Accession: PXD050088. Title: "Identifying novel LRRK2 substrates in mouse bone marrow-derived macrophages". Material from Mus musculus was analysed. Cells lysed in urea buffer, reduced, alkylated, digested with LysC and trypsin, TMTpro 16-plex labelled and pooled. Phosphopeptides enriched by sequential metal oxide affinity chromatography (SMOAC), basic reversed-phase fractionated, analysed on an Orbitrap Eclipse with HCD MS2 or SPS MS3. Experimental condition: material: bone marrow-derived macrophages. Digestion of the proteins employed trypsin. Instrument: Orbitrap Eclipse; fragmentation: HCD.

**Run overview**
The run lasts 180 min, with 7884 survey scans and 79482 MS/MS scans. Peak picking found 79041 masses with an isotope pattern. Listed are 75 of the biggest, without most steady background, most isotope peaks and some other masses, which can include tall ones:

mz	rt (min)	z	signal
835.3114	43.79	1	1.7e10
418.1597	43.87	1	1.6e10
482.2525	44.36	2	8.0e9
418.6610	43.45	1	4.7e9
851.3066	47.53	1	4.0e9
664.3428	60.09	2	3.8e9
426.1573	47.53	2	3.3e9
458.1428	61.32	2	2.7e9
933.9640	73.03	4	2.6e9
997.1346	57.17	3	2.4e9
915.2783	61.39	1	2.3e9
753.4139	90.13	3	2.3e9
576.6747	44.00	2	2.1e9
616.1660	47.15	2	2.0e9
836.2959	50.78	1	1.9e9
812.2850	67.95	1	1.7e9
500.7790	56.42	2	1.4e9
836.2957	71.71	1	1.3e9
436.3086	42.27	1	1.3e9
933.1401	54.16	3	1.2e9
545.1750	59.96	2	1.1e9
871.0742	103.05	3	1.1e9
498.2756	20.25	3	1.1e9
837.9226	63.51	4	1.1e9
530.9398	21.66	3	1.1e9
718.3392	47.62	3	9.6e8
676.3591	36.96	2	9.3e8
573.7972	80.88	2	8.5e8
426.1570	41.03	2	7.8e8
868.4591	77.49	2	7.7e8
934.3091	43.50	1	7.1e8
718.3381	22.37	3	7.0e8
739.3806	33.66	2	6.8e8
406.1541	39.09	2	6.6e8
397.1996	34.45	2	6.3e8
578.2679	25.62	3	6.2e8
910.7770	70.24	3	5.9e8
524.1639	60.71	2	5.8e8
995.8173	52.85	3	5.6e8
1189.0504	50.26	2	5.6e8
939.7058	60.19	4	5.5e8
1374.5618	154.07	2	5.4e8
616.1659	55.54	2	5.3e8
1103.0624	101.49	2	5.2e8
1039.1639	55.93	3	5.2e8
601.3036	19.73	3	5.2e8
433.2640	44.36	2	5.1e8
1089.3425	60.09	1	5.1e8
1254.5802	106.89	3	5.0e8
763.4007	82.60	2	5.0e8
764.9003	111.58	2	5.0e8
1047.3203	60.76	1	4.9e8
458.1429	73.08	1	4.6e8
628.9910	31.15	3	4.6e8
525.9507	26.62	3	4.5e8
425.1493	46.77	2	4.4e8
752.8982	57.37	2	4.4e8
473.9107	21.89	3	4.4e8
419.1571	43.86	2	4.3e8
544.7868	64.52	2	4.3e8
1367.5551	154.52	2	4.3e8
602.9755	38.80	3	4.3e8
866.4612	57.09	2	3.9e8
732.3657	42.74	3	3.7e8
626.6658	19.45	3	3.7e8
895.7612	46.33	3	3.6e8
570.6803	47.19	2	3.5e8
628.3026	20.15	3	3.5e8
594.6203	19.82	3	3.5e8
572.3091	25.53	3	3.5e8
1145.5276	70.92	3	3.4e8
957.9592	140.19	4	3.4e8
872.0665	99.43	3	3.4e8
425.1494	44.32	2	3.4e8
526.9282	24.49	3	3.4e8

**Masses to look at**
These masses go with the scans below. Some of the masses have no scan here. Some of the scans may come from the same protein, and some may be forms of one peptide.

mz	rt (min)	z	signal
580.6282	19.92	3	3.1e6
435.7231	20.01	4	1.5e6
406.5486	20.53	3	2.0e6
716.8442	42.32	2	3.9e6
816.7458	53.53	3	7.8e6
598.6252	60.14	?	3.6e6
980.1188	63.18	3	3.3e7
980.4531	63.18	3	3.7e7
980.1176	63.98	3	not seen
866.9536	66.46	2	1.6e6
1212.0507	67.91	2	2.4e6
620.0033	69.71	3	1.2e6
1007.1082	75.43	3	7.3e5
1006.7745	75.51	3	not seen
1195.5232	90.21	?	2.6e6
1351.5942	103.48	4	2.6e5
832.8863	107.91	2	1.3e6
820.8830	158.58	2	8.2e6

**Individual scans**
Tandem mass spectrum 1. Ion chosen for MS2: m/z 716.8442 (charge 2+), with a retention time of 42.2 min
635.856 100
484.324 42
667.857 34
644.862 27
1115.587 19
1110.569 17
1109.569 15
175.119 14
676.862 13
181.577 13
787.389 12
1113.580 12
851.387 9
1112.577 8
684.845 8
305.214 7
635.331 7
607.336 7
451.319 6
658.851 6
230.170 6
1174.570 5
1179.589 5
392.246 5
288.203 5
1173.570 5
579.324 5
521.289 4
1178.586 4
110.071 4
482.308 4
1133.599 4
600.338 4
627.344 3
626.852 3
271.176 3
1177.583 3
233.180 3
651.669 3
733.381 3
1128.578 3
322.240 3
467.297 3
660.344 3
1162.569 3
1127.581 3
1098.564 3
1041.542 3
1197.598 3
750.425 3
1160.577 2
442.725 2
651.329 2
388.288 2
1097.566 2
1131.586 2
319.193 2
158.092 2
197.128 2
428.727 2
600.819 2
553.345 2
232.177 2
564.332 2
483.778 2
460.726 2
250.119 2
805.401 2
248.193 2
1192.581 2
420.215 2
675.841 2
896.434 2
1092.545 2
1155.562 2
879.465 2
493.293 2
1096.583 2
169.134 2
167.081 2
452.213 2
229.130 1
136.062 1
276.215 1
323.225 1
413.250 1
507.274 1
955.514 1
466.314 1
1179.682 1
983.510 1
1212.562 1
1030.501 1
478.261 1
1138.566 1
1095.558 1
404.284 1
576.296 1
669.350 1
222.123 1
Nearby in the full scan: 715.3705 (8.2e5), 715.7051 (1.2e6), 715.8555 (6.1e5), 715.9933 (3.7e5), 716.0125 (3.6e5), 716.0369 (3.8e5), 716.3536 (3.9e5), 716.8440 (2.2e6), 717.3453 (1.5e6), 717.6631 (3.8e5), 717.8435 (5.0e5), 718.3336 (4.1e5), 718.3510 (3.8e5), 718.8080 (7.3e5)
Plausible peptides: {"(+304.21)-SENM(+15.99)S(+79.97)PVLR": "99%"}
From: FAS-associated death domain protein (Fadd, Q61160)
Ions assigned:
* 175.119 = y1 +R
* 288.203 = y2 +L
* 484.324 = y4 +PV
* 392.246 = b1 +(+304.21)-S
* 521.289 = b2 +E
* 635.331 = b3 +N
* 158.092 = y1-NH3
* 271.176 = y2-NH3
* 466.314 = y4-H2O
* 467.297 = y4-NH3
* 553.345 = y5-H3PO4
* 851.387 = b5-H3PO4
* 493.293 = a2
* 607.336 = a3
* 667.857 = prec-H3PO4++
* 684.845 = prec-CH4SO++
* 305.214 = tag ion

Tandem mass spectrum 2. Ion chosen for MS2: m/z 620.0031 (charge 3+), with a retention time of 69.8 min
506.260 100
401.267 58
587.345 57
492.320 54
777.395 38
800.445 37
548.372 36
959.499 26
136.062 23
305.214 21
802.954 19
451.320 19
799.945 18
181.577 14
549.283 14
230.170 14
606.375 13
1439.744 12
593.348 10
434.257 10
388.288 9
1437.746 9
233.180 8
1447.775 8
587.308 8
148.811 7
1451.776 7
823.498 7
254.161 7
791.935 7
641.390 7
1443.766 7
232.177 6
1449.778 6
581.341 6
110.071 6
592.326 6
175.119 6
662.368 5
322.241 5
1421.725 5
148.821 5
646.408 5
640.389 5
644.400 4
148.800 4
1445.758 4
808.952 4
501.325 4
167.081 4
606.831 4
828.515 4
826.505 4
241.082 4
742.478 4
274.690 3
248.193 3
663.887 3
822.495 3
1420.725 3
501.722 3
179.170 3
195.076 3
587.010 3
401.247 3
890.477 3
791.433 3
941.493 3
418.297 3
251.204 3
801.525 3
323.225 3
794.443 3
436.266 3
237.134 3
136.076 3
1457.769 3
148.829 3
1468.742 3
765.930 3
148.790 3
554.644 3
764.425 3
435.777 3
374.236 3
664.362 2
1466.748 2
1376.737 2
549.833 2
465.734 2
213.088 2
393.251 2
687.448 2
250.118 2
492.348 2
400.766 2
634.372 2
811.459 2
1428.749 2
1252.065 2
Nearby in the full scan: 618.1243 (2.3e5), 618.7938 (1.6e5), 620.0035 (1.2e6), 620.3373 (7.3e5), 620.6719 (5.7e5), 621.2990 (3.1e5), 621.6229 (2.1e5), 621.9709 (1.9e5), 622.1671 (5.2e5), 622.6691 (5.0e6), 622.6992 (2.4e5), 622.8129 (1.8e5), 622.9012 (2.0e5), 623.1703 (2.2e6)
Plausible peptides: {"(+304.21)-EDLDLS(+79.97)PRPK(+304.21)": "99%"}
From: DNA endonuclease RBBP8 (Rbbp8, Q80YR6)
Ions assigned:
* 451.320 = y1 +K(+304.21)
* 548.372 = y2 +P
* 274.690 = y2++
* 801.525 = y4 +PR
* 401.267 = y4++
* 434.257 = b1 +(+304.21)-E
* 549.283 = b2 +D
* 662.368 = b3 +L
* 777.395 = b4 +D
* 890.477 = b5 +L
* 687.448 = y3-NH3
* 435.777 = y5-H3PO4++
* 492.320 = y6-H3PO4++
* 549.833 = y7-H3PO4++
* 606.375 = y8-H3PO4++
* 663.887 = y9-H3PO4++
* 959.499 = b6-H3PO4
* 606.831 = b8-H3PO4++
* 634.372 = a3
* 587.345 = prec-H3PO4+++
* 305.214 = tag ion

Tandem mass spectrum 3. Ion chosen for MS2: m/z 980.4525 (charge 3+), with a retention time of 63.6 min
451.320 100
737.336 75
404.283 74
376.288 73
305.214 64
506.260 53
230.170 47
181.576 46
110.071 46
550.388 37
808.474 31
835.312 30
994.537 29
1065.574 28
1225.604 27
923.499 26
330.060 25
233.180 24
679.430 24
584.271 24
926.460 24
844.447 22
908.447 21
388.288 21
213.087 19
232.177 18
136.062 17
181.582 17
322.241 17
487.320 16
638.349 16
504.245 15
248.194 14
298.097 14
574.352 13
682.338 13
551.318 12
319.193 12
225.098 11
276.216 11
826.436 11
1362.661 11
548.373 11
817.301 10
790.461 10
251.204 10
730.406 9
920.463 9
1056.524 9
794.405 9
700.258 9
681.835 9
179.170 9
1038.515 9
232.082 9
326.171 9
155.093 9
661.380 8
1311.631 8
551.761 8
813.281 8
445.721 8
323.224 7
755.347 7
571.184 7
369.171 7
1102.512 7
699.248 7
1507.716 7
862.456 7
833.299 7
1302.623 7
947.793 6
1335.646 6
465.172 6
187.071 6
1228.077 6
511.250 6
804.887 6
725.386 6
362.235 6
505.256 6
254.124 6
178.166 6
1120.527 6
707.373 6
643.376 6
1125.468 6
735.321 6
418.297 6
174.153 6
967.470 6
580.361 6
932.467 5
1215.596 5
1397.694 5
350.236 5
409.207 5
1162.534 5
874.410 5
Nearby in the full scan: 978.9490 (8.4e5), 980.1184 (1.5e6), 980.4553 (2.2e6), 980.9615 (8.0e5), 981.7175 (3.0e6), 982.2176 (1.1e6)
Plausible peptides: {"(+304.21)-VM(+15.99)SSS(+79.97)NPDLTGSHC(+57.02)AADEEVK(+304.21) with an M+1 precursor": "45%", "(+304.21)-VM(+15.99)SSSNPDLTGS(+79.97)HC(+57.02)AADEEVK(+304.21) with an M+1 precursor": "25%", "(+304.21)-VM(+15.99)SSSNPDLT(+79.97)GSHC(+57.02)AADEEVK(+304.21) with an M+1 precursor": "25%"}
From: Dedicator of cytokinesis protein 8 (Dock8, Q8C147)
Ions assigned (first sequence):
* 451.320 = y1 +K(+304.21)
* 550.388 = y2 +V
* 679.430 = y3 +E
* 808.474 = y4 +E
* 923.499 = y5 +D
* 994.537 = y6 +A
* 1065.574 = y7 +A
* 1225.604 = y8 +C(+57.02)
* 1362.661 = y9 +H
* 681.835 = y9++
* 404.283 = b1 +(+304.21)-V
* 551.318 = b2 +M(+15.99)
* 638.349 = b3 +S
* 725.386 = b4 +S
* 790.461 = y4-H2O
* 487.320 = b2-CH4SO
* 574.352 = b3-CH4SO
* 661.380 = b4-CH4SO
* 707.373 = b4-H2O
* 794.405 = b5-H3PO4
* 908.447 = b6-H3PO4
* 1120.527 = b8-H3PO4
* 376.288 = a1
* 326.171 = int PDL
* 110.071 = imm. H
* 305.214 = tag ion
* 682.338 = y9++ 13C

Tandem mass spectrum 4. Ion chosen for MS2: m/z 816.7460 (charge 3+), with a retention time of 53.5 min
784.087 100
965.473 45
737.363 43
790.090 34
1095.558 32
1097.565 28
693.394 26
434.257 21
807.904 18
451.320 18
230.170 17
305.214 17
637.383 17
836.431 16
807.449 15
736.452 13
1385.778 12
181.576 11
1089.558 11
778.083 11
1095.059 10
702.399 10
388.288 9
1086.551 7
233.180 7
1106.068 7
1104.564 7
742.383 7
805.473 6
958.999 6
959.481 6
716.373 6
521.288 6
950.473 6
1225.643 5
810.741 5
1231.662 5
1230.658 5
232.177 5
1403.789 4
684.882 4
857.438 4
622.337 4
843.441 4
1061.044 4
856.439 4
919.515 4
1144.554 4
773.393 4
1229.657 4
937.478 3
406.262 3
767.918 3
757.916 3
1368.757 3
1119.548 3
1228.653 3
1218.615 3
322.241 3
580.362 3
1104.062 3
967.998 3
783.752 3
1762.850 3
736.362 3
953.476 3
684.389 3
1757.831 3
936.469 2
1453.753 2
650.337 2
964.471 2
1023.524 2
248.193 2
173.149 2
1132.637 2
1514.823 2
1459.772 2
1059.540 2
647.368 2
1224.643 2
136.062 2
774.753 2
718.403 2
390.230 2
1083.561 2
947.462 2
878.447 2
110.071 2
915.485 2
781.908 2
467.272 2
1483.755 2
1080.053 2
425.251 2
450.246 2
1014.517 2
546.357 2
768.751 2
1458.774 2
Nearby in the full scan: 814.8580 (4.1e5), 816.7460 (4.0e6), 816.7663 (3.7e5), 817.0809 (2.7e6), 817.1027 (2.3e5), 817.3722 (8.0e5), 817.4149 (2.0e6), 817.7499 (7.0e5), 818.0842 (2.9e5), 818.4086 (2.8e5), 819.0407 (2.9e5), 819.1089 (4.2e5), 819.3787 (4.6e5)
Plausible peptides: {"(+304.21)-ESTDVEPGVGRNS(+79.97)VGEK(+304.21)": "99%"}
From: Dedicator of cytokinesis protein 8 (Dock8, Q8C147)
Ions assigned:
* 451.320 = y1 +K(+304.21)
* 580.362 = y2 +E
* 637.383 = y3 +G
* 736.452 = y4 +V
* 1483.755 = y11
* 742.383 = y11++
* 856.439 = y13++ +VE
* 964.471 = y15++ +TD
* 434.257 = b1 +(+304.21)-E
* 521.288 = b2 +S
* 622.337 = b3 +T
* 737.363 = b4 +D
* 836.431 = b5 +V
* 965.473 = b6 +E
* 1119.548 = b8 +PG
* 1218.615 = b9 +V
* 716.373 = b11++ +GR
* 773.393 = b12++ +N
* 805.473 = y5-H3PO4
* 919.515 = y6-H3PO4
* 1132.637 = y8-H3PO4
* 1385.778 = y11-H3PO4
* 693.394 = y11-H3PO4++
* 1514.823 = y12-H3PO4
* 757.916 = y12-H3PO4++
* 807.449 = y13-H3PO4++
* 915.485 = y15-H3PO4++
* 958.999 = y16-H3PO4++
* 947.462 = b6-H2O
* 807.904 = b13-H3PO4++
* 857.438 = b14-H3PO4++
* 950.473 = b16-H3PO4++
* 406.262 = a1
* 937.478 = a6
* 784.087 = prec-H3PO4+++
* 810.741 = prec-H2O+++
* 467.272 = int PGVGR
* 305.214 = tag ion

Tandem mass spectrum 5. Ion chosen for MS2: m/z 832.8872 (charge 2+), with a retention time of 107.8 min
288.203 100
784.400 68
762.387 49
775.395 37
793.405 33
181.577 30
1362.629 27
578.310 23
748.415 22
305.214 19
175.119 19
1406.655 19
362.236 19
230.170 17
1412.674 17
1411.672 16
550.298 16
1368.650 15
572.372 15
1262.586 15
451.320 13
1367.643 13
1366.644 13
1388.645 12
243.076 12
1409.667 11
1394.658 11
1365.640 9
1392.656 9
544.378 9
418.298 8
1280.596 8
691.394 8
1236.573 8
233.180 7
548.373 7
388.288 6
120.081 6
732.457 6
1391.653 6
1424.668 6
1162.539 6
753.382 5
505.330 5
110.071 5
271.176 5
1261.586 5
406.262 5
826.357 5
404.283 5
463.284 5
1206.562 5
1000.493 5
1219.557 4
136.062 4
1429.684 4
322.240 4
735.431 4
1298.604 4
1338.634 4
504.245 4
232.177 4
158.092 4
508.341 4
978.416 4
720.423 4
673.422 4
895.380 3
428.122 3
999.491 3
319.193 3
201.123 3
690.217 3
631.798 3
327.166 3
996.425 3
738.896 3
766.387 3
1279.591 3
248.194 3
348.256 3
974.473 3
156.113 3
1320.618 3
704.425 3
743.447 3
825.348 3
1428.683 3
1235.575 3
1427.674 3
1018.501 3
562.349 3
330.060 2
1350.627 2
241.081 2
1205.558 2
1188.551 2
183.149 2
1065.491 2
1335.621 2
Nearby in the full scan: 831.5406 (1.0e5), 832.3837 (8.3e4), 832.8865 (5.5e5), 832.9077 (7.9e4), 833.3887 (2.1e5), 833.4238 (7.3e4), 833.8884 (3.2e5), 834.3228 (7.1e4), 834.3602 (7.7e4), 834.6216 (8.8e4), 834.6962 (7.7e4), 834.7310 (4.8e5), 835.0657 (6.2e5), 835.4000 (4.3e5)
Plausible peptides: {"(+304.21)-GPLTS(+79.97)C(+57.02)DFDLR": "90%", "(+304.21)-GPLT(+79.97)SC(+57.02)DFDLR": "10%"}
From: Dedicator of cytokinesis protein 8 (Dock8, Q8C147)
Ions assigned (first sequence):
* 175.119 = y1 +R
* 288.203 = y2 +L
* 550.298 = y4 +FD
* 825.348 = y6 +C(+57.02)D
* 362.236 = b1 +(+304.21)-G
* 572.372 = b3 +PL
* 673.422 = b4 +T
* 158.092 = y1-NH3
* 271.176 = y2-NH3
* 1205.558 = y10-H3PO4
* 1279.591 = b9-H3PO4
* 544.378 = a3
* 120.081 = imm. F
* 305.214 = tag ion

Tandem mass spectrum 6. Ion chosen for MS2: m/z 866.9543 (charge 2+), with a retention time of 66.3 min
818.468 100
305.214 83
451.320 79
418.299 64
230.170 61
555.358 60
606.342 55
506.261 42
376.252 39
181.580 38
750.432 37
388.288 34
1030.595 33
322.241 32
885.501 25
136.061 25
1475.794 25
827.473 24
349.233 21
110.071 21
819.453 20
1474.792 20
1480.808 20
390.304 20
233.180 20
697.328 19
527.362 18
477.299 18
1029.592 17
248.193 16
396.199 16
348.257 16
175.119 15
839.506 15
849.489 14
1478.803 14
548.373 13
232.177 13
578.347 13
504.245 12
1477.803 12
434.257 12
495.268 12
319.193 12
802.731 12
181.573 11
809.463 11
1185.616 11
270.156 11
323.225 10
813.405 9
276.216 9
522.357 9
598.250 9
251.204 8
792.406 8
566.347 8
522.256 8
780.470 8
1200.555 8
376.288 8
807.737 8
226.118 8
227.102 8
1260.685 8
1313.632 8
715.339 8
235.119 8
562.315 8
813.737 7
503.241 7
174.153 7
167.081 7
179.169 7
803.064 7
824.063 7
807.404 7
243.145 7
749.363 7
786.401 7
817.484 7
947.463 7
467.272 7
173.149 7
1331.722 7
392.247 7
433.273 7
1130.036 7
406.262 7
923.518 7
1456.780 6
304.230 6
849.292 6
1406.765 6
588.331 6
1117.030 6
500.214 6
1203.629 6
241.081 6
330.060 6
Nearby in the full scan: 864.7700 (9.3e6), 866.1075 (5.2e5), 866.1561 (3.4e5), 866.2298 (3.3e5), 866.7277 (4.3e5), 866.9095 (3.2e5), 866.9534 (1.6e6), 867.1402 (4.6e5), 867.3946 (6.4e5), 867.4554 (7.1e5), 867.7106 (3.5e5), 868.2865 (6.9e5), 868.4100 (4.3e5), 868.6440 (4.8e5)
Plausible peptides: {"(+304.21)-ATEPLS(+79.97)PSDK(+304.21)": "99%"}
From: ATP-dependent RNA helicase SUPV3L1, mitochondrial (Supv3l1, Q80YD1)
Ions assigned:
* 451.320 = y1 +K(+304.21)
* 566.347 = y2 +D
* 750.432 = y4 +PS
* 376.252 = b1 +(+304.21)-A
* 477.299 = b2 +T
* 606.342 = b3 +E
* 819.453 = y5-H3PO4
* 1029.592 = y7-H3PO4
* 588.331 = b3-H2O
* 885.501 = b6-H3PO4
* 348.257 = a1
* 578.347 = a3
* 305.214 = tag ion

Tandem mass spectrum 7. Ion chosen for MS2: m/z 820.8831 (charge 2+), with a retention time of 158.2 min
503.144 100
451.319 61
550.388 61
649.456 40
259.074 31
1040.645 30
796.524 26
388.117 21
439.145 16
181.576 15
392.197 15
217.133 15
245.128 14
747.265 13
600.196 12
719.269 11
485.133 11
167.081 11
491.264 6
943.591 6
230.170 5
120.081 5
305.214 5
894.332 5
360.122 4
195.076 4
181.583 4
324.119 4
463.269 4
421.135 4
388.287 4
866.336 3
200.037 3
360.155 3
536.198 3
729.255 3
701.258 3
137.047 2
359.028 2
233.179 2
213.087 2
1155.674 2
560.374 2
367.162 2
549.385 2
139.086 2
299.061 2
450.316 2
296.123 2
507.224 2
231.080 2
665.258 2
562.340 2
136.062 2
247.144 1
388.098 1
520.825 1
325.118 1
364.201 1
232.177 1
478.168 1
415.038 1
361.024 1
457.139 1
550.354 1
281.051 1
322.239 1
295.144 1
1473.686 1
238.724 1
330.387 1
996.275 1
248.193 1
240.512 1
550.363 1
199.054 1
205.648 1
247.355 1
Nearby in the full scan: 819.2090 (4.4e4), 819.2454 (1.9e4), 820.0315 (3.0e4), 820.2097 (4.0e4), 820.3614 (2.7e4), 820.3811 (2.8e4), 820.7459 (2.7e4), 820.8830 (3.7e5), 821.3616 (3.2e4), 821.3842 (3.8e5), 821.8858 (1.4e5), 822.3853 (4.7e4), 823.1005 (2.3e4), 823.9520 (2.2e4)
Plausible peptides: {"(+42.01)-S(+79.97)M(+15.99)EDPFFVVK(+304.21)": "99%"}
From: Syntaxin-6 (Stx6, Q9JKK1)
Ions assigned:
* 451.319 = y1 +K(+304.21)
* 550.388 = y2 +V
* 649.456 = y3 +V
* 796.524 = y4 +F
* 943.591 = y5 +F
* 1040.645 = y6 +P
* 520.825 = y6++
* 1155.674 = y7 +D
* 259.074 = b2-H3PO4
* 388.117 = b3-H3PO4
* 503.144 = b4-H3PO4
* 600.196 = b5-H3PO4
* 747.265 = b6-H3PO4
* 894.332 = b7-H3PO4
* 213.087 = int DP
* 217.133 = int PF-CO
* 245.128 = int PF
* 247.144 = int FV
* 295.144 = int FF
* 360.155 = int DPF
* 392.197 = int PFF
* 491.264 = int PFFV
* 507.224 = int DPFF
* 120.081 = imm. F
* 305.214 = tag ion

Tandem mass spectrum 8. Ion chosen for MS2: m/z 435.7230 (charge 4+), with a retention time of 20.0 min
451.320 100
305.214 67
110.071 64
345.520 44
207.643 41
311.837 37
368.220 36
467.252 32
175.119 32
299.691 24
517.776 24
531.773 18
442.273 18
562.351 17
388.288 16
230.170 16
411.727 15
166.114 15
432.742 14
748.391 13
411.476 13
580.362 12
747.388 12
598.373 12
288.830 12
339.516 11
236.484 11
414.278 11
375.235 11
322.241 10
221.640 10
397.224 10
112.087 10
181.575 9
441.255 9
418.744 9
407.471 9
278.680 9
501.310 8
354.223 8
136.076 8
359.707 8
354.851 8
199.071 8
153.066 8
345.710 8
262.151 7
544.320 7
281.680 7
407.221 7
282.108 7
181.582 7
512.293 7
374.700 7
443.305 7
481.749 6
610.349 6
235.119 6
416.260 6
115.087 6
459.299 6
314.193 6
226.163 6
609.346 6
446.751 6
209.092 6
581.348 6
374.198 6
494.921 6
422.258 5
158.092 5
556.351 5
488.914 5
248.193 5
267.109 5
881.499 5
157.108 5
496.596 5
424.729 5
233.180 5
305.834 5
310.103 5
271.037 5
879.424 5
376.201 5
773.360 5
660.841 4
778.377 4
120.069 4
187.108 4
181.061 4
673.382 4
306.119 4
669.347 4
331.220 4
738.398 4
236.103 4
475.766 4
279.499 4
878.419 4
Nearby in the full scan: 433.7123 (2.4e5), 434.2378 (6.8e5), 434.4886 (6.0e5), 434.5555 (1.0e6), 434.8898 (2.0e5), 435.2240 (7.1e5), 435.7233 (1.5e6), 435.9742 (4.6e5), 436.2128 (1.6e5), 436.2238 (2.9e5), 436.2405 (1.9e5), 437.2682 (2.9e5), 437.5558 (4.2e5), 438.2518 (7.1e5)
Plausible peptides: {"(+304.21)-HRHES(+79.97)EEK(+304.21)": "99%"}
From: HECT-type E3 ubiquitin transferase (Herc1, E9PZP8)
Ions assigned:
* 451.320 = y1 +K(+304.21)
* 226.163 = y1++
* 580.362 = y2 +E
* 442.273 = b1 +(+304.21)-H
* 221.640 = b1++
* 598.373 = b2 +R
* 299.691 = b2++
* 368.220 = b3++ +H
* 432.742 = b4++ +E
* 288.830 = b4+++
* 562.351 = y2-H2O
* 281.680 = y2-H2O++
* 581.348 = b2-NH3
* 359.707 = b3-NH3++
* 467.252 = b5-H3PO4++
* 531.773 = b6-H3PO4++
* 414.278 = a1
* 110.071 = imm. H
* 112.087 = imm. R-NH3
* 305.214 = tag ion

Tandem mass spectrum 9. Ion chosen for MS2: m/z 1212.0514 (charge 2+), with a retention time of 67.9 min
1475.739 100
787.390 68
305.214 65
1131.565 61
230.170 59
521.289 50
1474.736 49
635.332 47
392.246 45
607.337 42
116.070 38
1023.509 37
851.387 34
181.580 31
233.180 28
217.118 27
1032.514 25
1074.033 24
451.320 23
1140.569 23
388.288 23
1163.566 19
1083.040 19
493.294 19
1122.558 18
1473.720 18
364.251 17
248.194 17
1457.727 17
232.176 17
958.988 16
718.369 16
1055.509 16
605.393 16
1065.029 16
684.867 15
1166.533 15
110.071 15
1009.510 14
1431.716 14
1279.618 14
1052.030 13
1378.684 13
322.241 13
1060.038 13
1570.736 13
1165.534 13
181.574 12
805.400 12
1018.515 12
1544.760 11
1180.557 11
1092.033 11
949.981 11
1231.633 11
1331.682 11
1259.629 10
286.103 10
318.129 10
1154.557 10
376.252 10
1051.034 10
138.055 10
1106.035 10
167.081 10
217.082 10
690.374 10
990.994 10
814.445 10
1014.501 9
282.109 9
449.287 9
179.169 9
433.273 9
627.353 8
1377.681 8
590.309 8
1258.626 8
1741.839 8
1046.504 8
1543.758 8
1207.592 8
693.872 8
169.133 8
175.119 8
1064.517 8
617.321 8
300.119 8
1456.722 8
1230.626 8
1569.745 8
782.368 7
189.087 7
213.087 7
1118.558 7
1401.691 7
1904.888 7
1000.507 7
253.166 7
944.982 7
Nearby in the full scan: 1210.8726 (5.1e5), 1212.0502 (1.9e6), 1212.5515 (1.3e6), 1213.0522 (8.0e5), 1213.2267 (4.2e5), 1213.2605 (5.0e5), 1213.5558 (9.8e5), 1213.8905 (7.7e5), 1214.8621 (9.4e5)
Against scan 1, the neutral mass is about 990.41 Da heavier. The peaks in common include scan 1's b1, b2 and b3. Moved by the same mass: that scan's y1 to 1165.534 (y11 here), y4 to 1474.736 (y14 here).
Plausible peptides: {"(+304.21)-SENM(+15.99)S(+79.97)PVLRDSTVSSSETP": "99%"}
From: FAS-associated death domain protein (Fadd, Q61160)
Ions assigned:
* 116.070 = y1 +P
* 217.118 = y2 +T
* 1165.534 = y11
* 1377.681 = y13 +VL
* 1474.736 = y14 +P
* 392.246 = b1 +(+304.21)-S
* 521.289 = b2 +E
* 635.332 = b3 +N
* 782.368 = b4 +M(+15.99)
* 1456.722 = y14-H2O
* 1543.758 = y15-H3PO4
* 617.321 = b3-H2O
* 718.369 = b4-CH4SO
* 851.387 = b5-H3PO4
* 1431.716 = b10-H3PO4
* 364.251 = a1
* 493.294 = a2
* 607.337 = a3
* 300.119 = int SET-H2O
* 318.129 = int SET
* 305.214 = tag ion
* 1166.533 = y11 13C
* 1378.684 = y13 13C
* 1544.760 = y15-H3PO4 13C

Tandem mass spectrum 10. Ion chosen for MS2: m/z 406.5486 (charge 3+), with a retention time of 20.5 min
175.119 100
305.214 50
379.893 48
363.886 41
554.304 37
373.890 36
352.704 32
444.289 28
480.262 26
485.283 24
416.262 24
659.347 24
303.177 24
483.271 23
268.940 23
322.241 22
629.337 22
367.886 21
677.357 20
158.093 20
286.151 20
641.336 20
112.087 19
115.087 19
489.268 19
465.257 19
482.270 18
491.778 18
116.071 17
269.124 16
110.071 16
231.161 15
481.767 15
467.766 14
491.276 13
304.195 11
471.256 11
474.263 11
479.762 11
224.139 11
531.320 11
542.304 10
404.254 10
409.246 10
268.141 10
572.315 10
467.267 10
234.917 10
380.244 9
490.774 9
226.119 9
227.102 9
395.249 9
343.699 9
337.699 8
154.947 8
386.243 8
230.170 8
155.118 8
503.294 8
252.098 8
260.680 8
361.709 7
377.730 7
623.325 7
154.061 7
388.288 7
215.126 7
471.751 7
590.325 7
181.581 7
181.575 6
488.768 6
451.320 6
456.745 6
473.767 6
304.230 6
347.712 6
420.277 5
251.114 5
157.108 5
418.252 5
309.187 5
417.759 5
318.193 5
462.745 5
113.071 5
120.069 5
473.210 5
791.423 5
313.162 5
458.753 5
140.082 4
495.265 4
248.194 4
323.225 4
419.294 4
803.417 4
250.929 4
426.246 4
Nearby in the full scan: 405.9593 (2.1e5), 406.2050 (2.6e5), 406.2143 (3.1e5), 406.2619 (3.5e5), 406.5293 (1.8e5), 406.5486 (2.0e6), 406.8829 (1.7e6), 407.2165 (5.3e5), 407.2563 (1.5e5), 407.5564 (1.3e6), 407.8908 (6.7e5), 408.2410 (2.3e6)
Plausible peptides: {"(+304.21)-RSS(+79.97)SLQR": "45%", "(+304.21)-RSSS(+79.97)LQR": "40%", "(+304.21)-RS(+79.97)SSLQR": "15%"}
From: Dedicator of cytokinesis protein 8 (Dock8, Q8C147)
Ions assigned (first sequence):
* 175.119 = y1 +R
* 303.177 = y2 +Q
* 416.262 = y3 +L
* 503.294 = y4 +S
* 231.161 = b1++ +(+304.21)-R
* 157.108 = y1-H2O
* 158.093 = y1-NH3
* 286.151 = y2-NH3
* 485.283 = y4-H2O
* 572.315 = y5-H3PO4
* 659.347 = y6-H3PO4
* 531.320 = b2-NH3
* 309.187 = b3-H3PO4++
* 352.704 = b4-H3PO4++
* 409.246 = b5-H3PO4++
* 373.890 = prec-H3PO4+++
* 112.087 = imm. R-NH3
* 305.214 = tag ion

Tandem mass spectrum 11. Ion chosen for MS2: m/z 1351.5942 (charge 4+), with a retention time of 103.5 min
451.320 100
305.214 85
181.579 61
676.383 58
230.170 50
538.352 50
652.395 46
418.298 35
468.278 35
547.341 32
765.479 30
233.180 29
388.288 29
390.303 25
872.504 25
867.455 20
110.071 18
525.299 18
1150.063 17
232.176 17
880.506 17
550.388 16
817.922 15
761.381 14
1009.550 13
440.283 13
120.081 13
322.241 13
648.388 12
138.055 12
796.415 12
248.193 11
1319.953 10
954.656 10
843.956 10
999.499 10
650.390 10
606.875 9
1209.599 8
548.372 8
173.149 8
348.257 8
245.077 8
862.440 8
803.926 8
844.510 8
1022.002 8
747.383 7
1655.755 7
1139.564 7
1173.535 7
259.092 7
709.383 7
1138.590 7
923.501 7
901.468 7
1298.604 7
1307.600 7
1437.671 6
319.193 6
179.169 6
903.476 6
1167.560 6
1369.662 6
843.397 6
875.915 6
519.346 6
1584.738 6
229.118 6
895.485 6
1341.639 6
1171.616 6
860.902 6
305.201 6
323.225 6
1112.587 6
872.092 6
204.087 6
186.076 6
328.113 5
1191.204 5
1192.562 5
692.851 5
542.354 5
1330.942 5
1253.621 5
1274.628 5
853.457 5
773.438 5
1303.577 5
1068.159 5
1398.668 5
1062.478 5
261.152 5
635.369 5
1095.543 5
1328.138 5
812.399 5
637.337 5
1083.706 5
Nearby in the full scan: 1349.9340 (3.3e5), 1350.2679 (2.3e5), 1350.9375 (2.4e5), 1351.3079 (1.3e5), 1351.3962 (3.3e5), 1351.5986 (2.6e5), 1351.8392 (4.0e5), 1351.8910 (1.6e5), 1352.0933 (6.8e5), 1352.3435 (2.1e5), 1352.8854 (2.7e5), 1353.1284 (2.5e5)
Plausible peptides: {"(+304.21)-IEEPVSM(+15.99)EM(+15.99)DNHLSDK(+304.21)DESC(+57.02)YDNAEAAFS(+79.97)DDEEDLNSK(+304.21)": "45%", "(+304.21)-IEEPVS(+79.97)M(+15.99)EM(+15.99)DNHLSDK(+304.21)DESC(+57.02)YDNAEAAFSDDEEDLNSK(+304.21)": "25%", "(+304.21)-IEEPVSM(+15.99)EM(+15.99)DNHLS(+79.97)DK(+304.21)DESC(+57.02)YDNAEAAFSDDEEDLNSK(+304.21)": "10%", "(+304.21)-IEEPVSM(+15.99)EM(+15.99)DNHLSDK(+304.21)DES(+79.97)C(+57.02)YDNAEAAFSDDEEDLNSK(+304.21)": "10%"}
From: Integrator complex subunit 3 (Ints3, Q7TPD0)
Ions assigned (first sequence):
* 451.320 = y1 +K(+304.21)
* 538.352 = y2 +S
* 652.395 = y3 +N
* 765.479 = y4 +L
* 880.506 = y5 +D
* 1009.550 = y6 +E
* 1138.590 = y7 +E
* 1253.621 = y8 +D
* 418.298 = b1 +(+304.21)-I
* 547.341 = b2 +E
* 676.383 = b3 +E
* 773.438 = b4 +P
* 872.504 = b5 +V
* 635.369 = y3-NH3
* 1437.671 = y10-H3PO4
* 1584.738 = y11-H3PO4
* 1171.616 = b8-CH4SO
* 390.303 = a1
* 519.346 = a2
* 648.388 = a3
* 844.510 = a5
* 110.071 = imm. H
* 120.081 = imm. F
* 305.214 = tag ion

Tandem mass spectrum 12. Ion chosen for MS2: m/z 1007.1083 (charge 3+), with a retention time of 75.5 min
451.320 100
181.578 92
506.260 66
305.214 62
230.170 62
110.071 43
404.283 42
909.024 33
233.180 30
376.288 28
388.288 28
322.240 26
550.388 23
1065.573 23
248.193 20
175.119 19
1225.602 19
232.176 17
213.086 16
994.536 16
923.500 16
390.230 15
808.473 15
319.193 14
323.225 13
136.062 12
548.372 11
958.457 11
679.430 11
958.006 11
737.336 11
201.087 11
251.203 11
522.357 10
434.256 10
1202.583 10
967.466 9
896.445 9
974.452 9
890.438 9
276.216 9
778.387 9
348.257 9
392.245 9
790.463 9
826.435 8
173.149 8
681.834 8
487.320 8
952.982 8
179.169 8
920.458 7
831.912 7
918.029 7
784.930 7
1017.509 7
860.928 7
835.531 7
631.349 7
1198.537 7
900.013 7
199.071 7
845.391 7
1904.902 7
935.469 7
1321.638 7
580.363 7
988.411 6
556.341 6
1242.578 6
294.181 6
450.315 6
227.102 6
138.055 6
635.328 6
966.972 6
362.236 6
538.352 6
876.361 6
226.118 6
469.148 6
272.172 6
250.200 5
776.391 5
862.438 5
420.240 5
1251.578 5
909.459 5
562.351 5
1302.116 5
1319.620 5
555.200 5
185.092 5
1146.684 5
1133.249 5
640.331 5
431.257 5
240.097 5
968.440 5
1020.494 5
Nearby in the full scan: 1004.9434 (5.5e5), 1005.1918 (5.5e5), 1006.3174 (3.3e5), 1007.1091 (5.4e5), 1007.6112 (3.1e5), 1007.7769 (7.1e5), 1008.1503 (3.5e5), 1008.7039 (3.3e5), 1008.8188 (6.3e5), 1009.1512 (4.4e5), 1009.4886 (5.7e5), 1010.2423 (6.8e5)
Plausible peptides: {"(+304.21)-VM(+15.99)S(+79.97)S(+79.97)SNPDLTGSHC(+57.02)AADEEVK(+304.21) with an M+1 precursor": "35%", "(+304.21)-VM(+15.99)S(+79.97)SS(+79.97)NPDLTGSHC(+57.02)AADEEVK(+304.21) with an M+1 precursor": "30%", "(+304.21)-VM(+15.99)SS(+79.97)S(+79.97)NPDLTGSHC(+57.02)AADEEVK(+304.21) with an M+1 precursor": "30%"}
From: Dedicator of cytokinesis protein 8 (Dock8, Q8C147)
Ions assigned (first sequence):
* 451.320 = y1 +K(+304.21)
* 550.388 = y2 +V
* 679.430 = y3 +E
* 808.473 = y4 +E
* 923.500 = y5 +D
* 994.536 = y6 +A
* 1065.573 = y7 +A
* 1225.602 = y8 +C(+57.02)
* 681.834 = y9++ +H
* 860.928 = y13++
* 966.972 = y15++ +PD
* 404.283 = b1 +(+304.21)-V
* 790.463 = y4-H2O
* 958.457 = y15-NH3++
* 487.320 = b2-CH4SO
* 988.411 = b6-H3PO4
* 376.288 = a1
* 110.071 = imm. H
* 305.214 = tag ion
* 967.466 = y15++ 13C

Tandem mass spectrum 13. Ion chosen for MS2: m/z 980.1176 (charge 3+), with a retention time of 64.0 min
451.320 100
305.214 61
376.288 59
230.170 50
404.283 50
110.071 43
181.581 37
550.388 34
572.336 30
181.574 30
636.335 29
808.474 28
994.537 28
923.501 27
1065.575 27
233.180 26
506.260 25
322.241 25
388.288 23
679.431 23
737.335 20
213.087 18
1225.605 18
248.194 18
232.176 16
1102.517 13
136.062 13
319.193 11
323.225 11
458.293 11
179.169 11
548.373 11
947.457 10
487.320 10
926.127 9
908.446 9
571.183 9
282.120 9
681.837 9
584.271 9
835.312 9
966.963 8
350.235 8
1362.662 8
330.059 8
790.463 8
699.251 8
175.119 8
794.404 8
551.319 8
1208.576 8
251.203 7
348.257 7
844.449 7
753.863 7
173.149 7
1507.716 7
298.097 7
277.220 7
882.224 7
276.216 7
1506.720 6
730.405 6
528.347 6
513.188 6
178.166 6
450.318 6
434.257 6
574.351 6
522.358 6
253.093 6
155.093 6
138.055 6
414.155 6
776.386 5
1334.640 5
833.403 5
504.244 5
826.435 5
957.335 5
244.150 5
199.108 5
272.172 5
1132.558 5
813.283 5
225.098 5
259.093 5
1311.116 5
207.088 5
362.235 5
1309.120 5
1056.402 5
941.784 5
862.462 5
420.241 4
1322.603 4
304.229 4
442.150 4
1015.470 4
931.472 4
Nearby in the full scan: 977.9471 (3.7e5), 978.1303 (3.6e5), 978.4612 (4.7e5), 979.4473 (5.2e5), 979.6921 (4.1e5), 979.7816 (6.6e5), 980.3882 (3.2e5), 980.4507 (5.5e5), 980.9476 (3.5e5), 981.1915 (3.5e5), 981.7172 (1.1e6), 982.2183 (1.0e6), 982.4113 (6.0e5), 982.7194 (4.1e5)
Plausible peptides: {"(+304.21)-VM(+15.99)SS(+79.97)SNPDLTGSHC(+57.02)AADEEVK(+304.21)": "40%", "(+304.21)-VM(+15.99)S(+79.97)SSNPDLTGSHC(+57.02)AADEEVK(+304.21)": "35%", "(+304.21)-VM(+15.99)SSS(+79.97)NPDLTGSHC(+57.02)AADEEVK(+304.21)": "25%"}
From: Dedicator of cytokinesis protein 8 (Dock8, Q8C147)
Ions assigned (first sequence):
* 451.320 = y1 +K(+304.21)
* 550.388 = y2 +V
* 679.431 = y3 +E
* 808.474 = y4 +E
* 923.501 = y5 +D
* 994.537 = y6 +A
* 1065.575 = y7 +A
* 1225.605 = y8 +C(+57.02)
* 1362.662 = y9 +H
* 681.837 = y9++
* 1506.720 = y11 +GS
* 753.863 = y11++
* 966.963 = y15++
* 404.283 = b1 +(+304.21)-V
* 551.319 = b2 +M(+15.99)
* 790.463 = y4-H2O
* 1208.576 = y8-NH3
* 1015.470 = y16-NH3++
* 487.320 = b2-CH4SO
* 574.351 = b3-CH4SO
* 794.404 = b5-H3PO4
* 908.446 = b6-H3PO4
* 376.288 = a1
* 947.457 = prec-H3PO4+++
* 282.120 = int GSH
* 442.150 = int GSHC(+57.02)
* 110.071 = imm. H
* 305.214 = tag ion
* 1507.716 = y11 13C

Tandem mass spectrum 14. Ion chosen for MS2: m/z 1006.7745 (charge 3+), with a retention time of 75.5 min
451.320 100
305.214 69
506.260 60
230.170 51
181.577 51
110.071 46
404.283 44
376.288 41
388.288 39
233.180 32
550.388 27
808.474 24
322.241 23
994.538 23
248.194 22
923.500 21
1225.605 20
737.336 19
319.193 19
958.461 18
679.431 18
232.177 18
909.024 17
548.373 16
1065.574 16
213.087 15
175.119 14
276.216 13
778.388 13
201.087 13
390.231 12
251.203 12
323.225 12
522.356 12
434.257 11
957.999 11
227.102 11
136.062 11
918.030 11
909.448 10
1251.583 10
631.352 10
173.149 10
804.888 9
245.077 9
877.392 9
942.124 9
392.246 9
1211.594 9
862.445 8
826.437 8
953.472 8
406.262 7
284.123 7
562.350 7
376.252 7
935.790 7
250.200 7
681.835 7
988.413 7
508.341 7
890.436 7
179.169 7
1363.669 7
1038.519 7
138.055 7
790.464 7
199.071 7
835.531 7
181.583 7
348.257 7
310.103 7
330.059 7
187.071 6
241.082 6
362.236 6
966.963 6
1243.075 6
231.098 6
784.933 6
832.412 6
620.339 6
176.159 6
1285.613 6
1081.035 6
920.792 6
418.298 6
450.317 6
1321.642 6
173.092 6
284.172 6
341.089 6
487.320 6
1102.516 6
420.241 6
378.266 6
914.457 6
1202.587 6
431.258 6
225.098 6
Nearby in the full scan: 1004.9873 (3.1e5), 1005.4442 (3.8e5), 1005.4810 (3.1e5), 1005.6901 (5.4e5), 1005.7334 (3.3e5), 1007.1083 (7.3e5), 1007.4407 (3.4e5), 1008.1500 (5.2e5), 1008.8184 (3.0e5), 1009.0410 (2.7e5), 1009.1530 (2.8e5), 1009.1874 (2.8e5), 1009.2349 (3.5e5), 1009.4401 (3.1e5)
Plausible peptides: {"(+304.21)-VM(+15.99)S(+79.97)S(+79.97)SNPDLTGSHC(+57.02)AADEEVK(+304.21)": "35%", "(+304.21)-VM(+15.99)S(+79.97)SS(+79.97)NPDLTGSHC(+57.02)AADEEVK(+304.21)": "35%", "(+304.21)-VM(+15.99)SS(+79.97)S(+79.97)NPDLTGSHC(+57.02)AADEEVK(+304.21)": "20%"}
From: Dedicator of cytokinesis protein 8 (Dock8, Q8C147)
Ions assigned (first sequence):
* 451.320 = y1 +K(+304.21)
* 550.388 = y2 +V
* 679.431 = y3 +E
* 808.474 = y4 +E
* 923.500 = y5 +D
* 994.538 = y6 +A
* 1065.574 = y7 +A
* 1225.605 = y8 +C(+57.02)
* 681.835 = y9++ +H
* 966.963 = y15++
* 404.283 = b1 +(+304.21)-V
* 790.464 = y4-H2O
* 958.461 = y15-NH3++
* 487.320 = b2-CH4SO
* 620.339 = b3-H3PO4
* 988.413 = b6-H3PO4
* 376.288 = a1
* 110.071 = imm. H
* 305.214 = tag ion

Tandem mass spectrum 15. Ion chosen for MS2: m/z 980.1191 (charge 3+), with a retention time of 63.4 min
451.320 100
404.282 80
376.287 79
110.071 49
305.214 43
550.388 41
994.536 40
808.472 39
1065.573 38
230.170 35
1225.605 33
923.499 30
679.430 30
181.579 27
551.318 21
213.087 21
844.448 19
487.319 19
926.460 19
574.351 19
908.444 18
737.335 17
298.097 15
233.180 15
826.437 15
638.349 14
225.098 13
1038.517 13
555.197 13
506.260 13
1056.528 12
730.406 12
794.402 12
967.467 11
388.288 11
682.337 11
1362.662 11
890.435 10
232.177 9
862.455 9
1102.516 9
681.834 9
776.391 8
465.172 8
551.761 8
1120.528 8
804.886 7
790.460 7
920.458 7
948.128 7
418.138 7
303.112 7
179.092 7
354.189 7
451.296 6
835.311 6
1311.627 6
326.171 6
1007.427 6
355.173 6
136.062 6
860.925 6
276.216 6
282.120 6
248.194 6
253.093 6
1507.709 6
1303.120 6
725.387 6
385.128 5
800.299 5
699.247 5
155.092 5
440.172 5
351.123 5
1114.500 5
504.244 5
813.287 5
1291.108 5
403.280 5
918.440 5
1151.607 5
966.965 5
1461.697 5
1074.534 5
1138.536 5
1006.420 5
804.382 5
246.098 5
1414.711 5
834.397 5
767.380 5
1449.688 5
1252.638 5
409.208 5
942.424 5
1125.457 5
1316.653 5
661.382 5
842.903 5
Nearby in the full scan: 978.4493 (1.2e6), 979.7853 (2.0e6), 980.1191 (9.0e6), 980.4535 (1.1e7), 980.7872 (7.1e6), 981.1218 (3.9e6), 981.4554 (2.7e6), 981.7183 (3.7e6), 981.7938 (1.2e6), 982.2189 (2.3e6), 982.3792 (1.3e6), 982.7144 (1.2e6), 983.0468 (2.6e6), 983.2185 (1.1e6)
Plausible peptides: {"(+304.21)-VM(+15.99)SSS(+79.97)NPDLTGSHC(+57.02)AADEEVK(+304.21)": "65%", "(+304.21)-VM(+15.99)SS(+79.97)SNPDLTGSHC(+57.02)AADEEVK(+304.21)": "35%"}
From: Dedicator of cytokinesis protein 8 (Dock8, Q8C147)
Ions assigned (first sequence):
* 451.320 = y1 +K(+304.21)
* 550.388 = y2 +V
* 679.430 = y3 +E
* 808.472 = y4 +E
* 923.499 = y5 +D
* 994.536 = y6 +A
* 1065.573 = y7 +A
* 1225.605 = y8 +C(+57.02)
* 1362.662 = y9 +H
* 681.834 = y9++
* 1449.688 = y10 +S
* 804.382 = y12++ +TG
* 860.925 = y13++ +L
* 918.440 = y14++ +D
* 966.965 = y15++ +P
* 404.282 = b1 +(+304.21)-V
* 551.318 = b2 +M(+15.99)
* 638.349 = b3 +S
* 725.387 = b4 +S
* 1006.420 = b6 +S(+79.97)N
* 790.460 = y4-H2O
* 487.319 = b2-CH4SO
* 574.351 = b3-CH4SO
* 661.382 = b4-CH4SO
* 794.402 = b5-H3PO4
* 908.444 = b6-H3PO4
* 942.424 = b6-CH4SO
* 1120.528 = b8-H3PO4
* 376.287 = a1
* 213.087 = int PD
* 225.098 = int SH
* 282.120 = int GSH
* 298.097 = int HC(+57.02)
* 303.112 = int C(+57.02)AA
* 326.171 = int PDL
* 385.128 = int SHC(+57.02)
* 418.138 = int C(+57.02)AAD
* 440.172 = int HC(+57.02)AA
* 110.071 = imm. H
* 305.214 = tag ion
* 682.337 = y9++ 13C
* 804.886 = y12++ 13C
* 967.467 = y15++ 13C
* 1007.427 = b6 13C

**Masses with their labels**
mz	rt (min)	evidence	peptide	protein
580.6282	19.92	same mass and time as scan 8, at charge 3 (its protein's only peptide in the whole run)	(+304.21)-HRHES(+79.97)EEK(+304.21)	Herc1 (rests on one peptide)
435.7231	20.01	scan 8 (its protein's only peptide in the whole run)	(+304.21)-HRHES(+79.97)EEK(+304.21)	Herc1 (rests on one peptide)
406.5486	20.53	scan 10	(+304.21)-RSS(+79.97)SLQR (site uncertain)	Dock8
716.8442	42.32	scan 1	(+304.21)-SENM(+15.99)S(+79.97)PVLR	Fadd
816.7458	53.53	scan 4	(+304.21)-ESTDVEPGVGRNS(+79.97)VGEK(+304.21)	Dock8
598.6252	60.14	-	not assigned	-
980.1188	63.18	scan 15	(+304.21)-VM(+15.99)SSS(+79.97)NPDLTGSHC(+57.02)AADEEVK(+304.21) (site uncertain)	Dock8
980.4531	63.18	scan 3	(+304.21)-VM(+15.99)SSS(+79.97)NPDLTGSHC(+57.02)AADEEVK(+304.21) with an M+1 precursor (site uncertain)	Dock8
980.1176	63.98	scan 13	(+304.21)-VM(+15.99)SS(+79.97)SNPDLTGSHC(+57.02)AADEEVK(+304.21) (site uncertain)	Dock8
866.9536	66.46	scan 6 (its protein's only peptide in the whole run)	(+304.21)-ATEPLS(+79.97)PSDK(+304.21)	Supv3l1 (rests on one peptide)
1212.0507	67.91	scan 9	(+304.21)-SENM(+15.99)S(+79.97)PVLRDSTVSSSETP	Fadd
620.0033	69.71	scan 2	(+304.21)-EDLDLS(+79.97)PRPK(+304.21)	Rbbp8
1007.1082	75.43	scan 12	(+304.21)-VM(+15.99)S(+79.97)S(+79.97)SNPDLTGSHC(+57.02)AADEEVK(+304.21) with an M+1 precursor (site uncertain)	Dock8
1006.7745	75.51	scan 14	(+304.21)-VM(+15.99)S(+79.97)S(+79.97)SNPDLTGSHC(+57.02)AADEEVK(+304.21) (site uncertain)	Dock8
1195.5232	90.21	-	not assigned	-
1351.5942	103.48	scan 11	(+304.21)-IEEPVSM(+15.99)EM(+15.99)DNHLSDK(+304.21)DESC(+57.02)YDNAEAAFS(+79.97)DDEEDLNSK(+304.21) (site uncertain)	Ints3
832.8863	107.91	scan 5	(+304.21)-GPLTS(+79.97)C(+57.02)DFDLR (site uncertain)	Dock8
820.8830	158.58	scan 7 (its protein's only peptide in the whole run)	(+42.01)-S(+79.97)M(+15.99)EDPFFVVK(+304.21)	Stx6 (rests on one peptide)

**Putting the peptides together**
- Scans 1 and 9: 2 peptides of FAS-associated death domain protein (Fadd, Q61160). These scans cover residues 187-205 of its 205 residues.
- Scans 3, 4, 5, 10, 12, 13, 14 and 15: 4 peptides of Dedicator of cytokinesis protein 8 (Dock8, Q8C147). These scans cover residues 193-203, 421-437, 494-500 and 901-921 of its 2100 residues.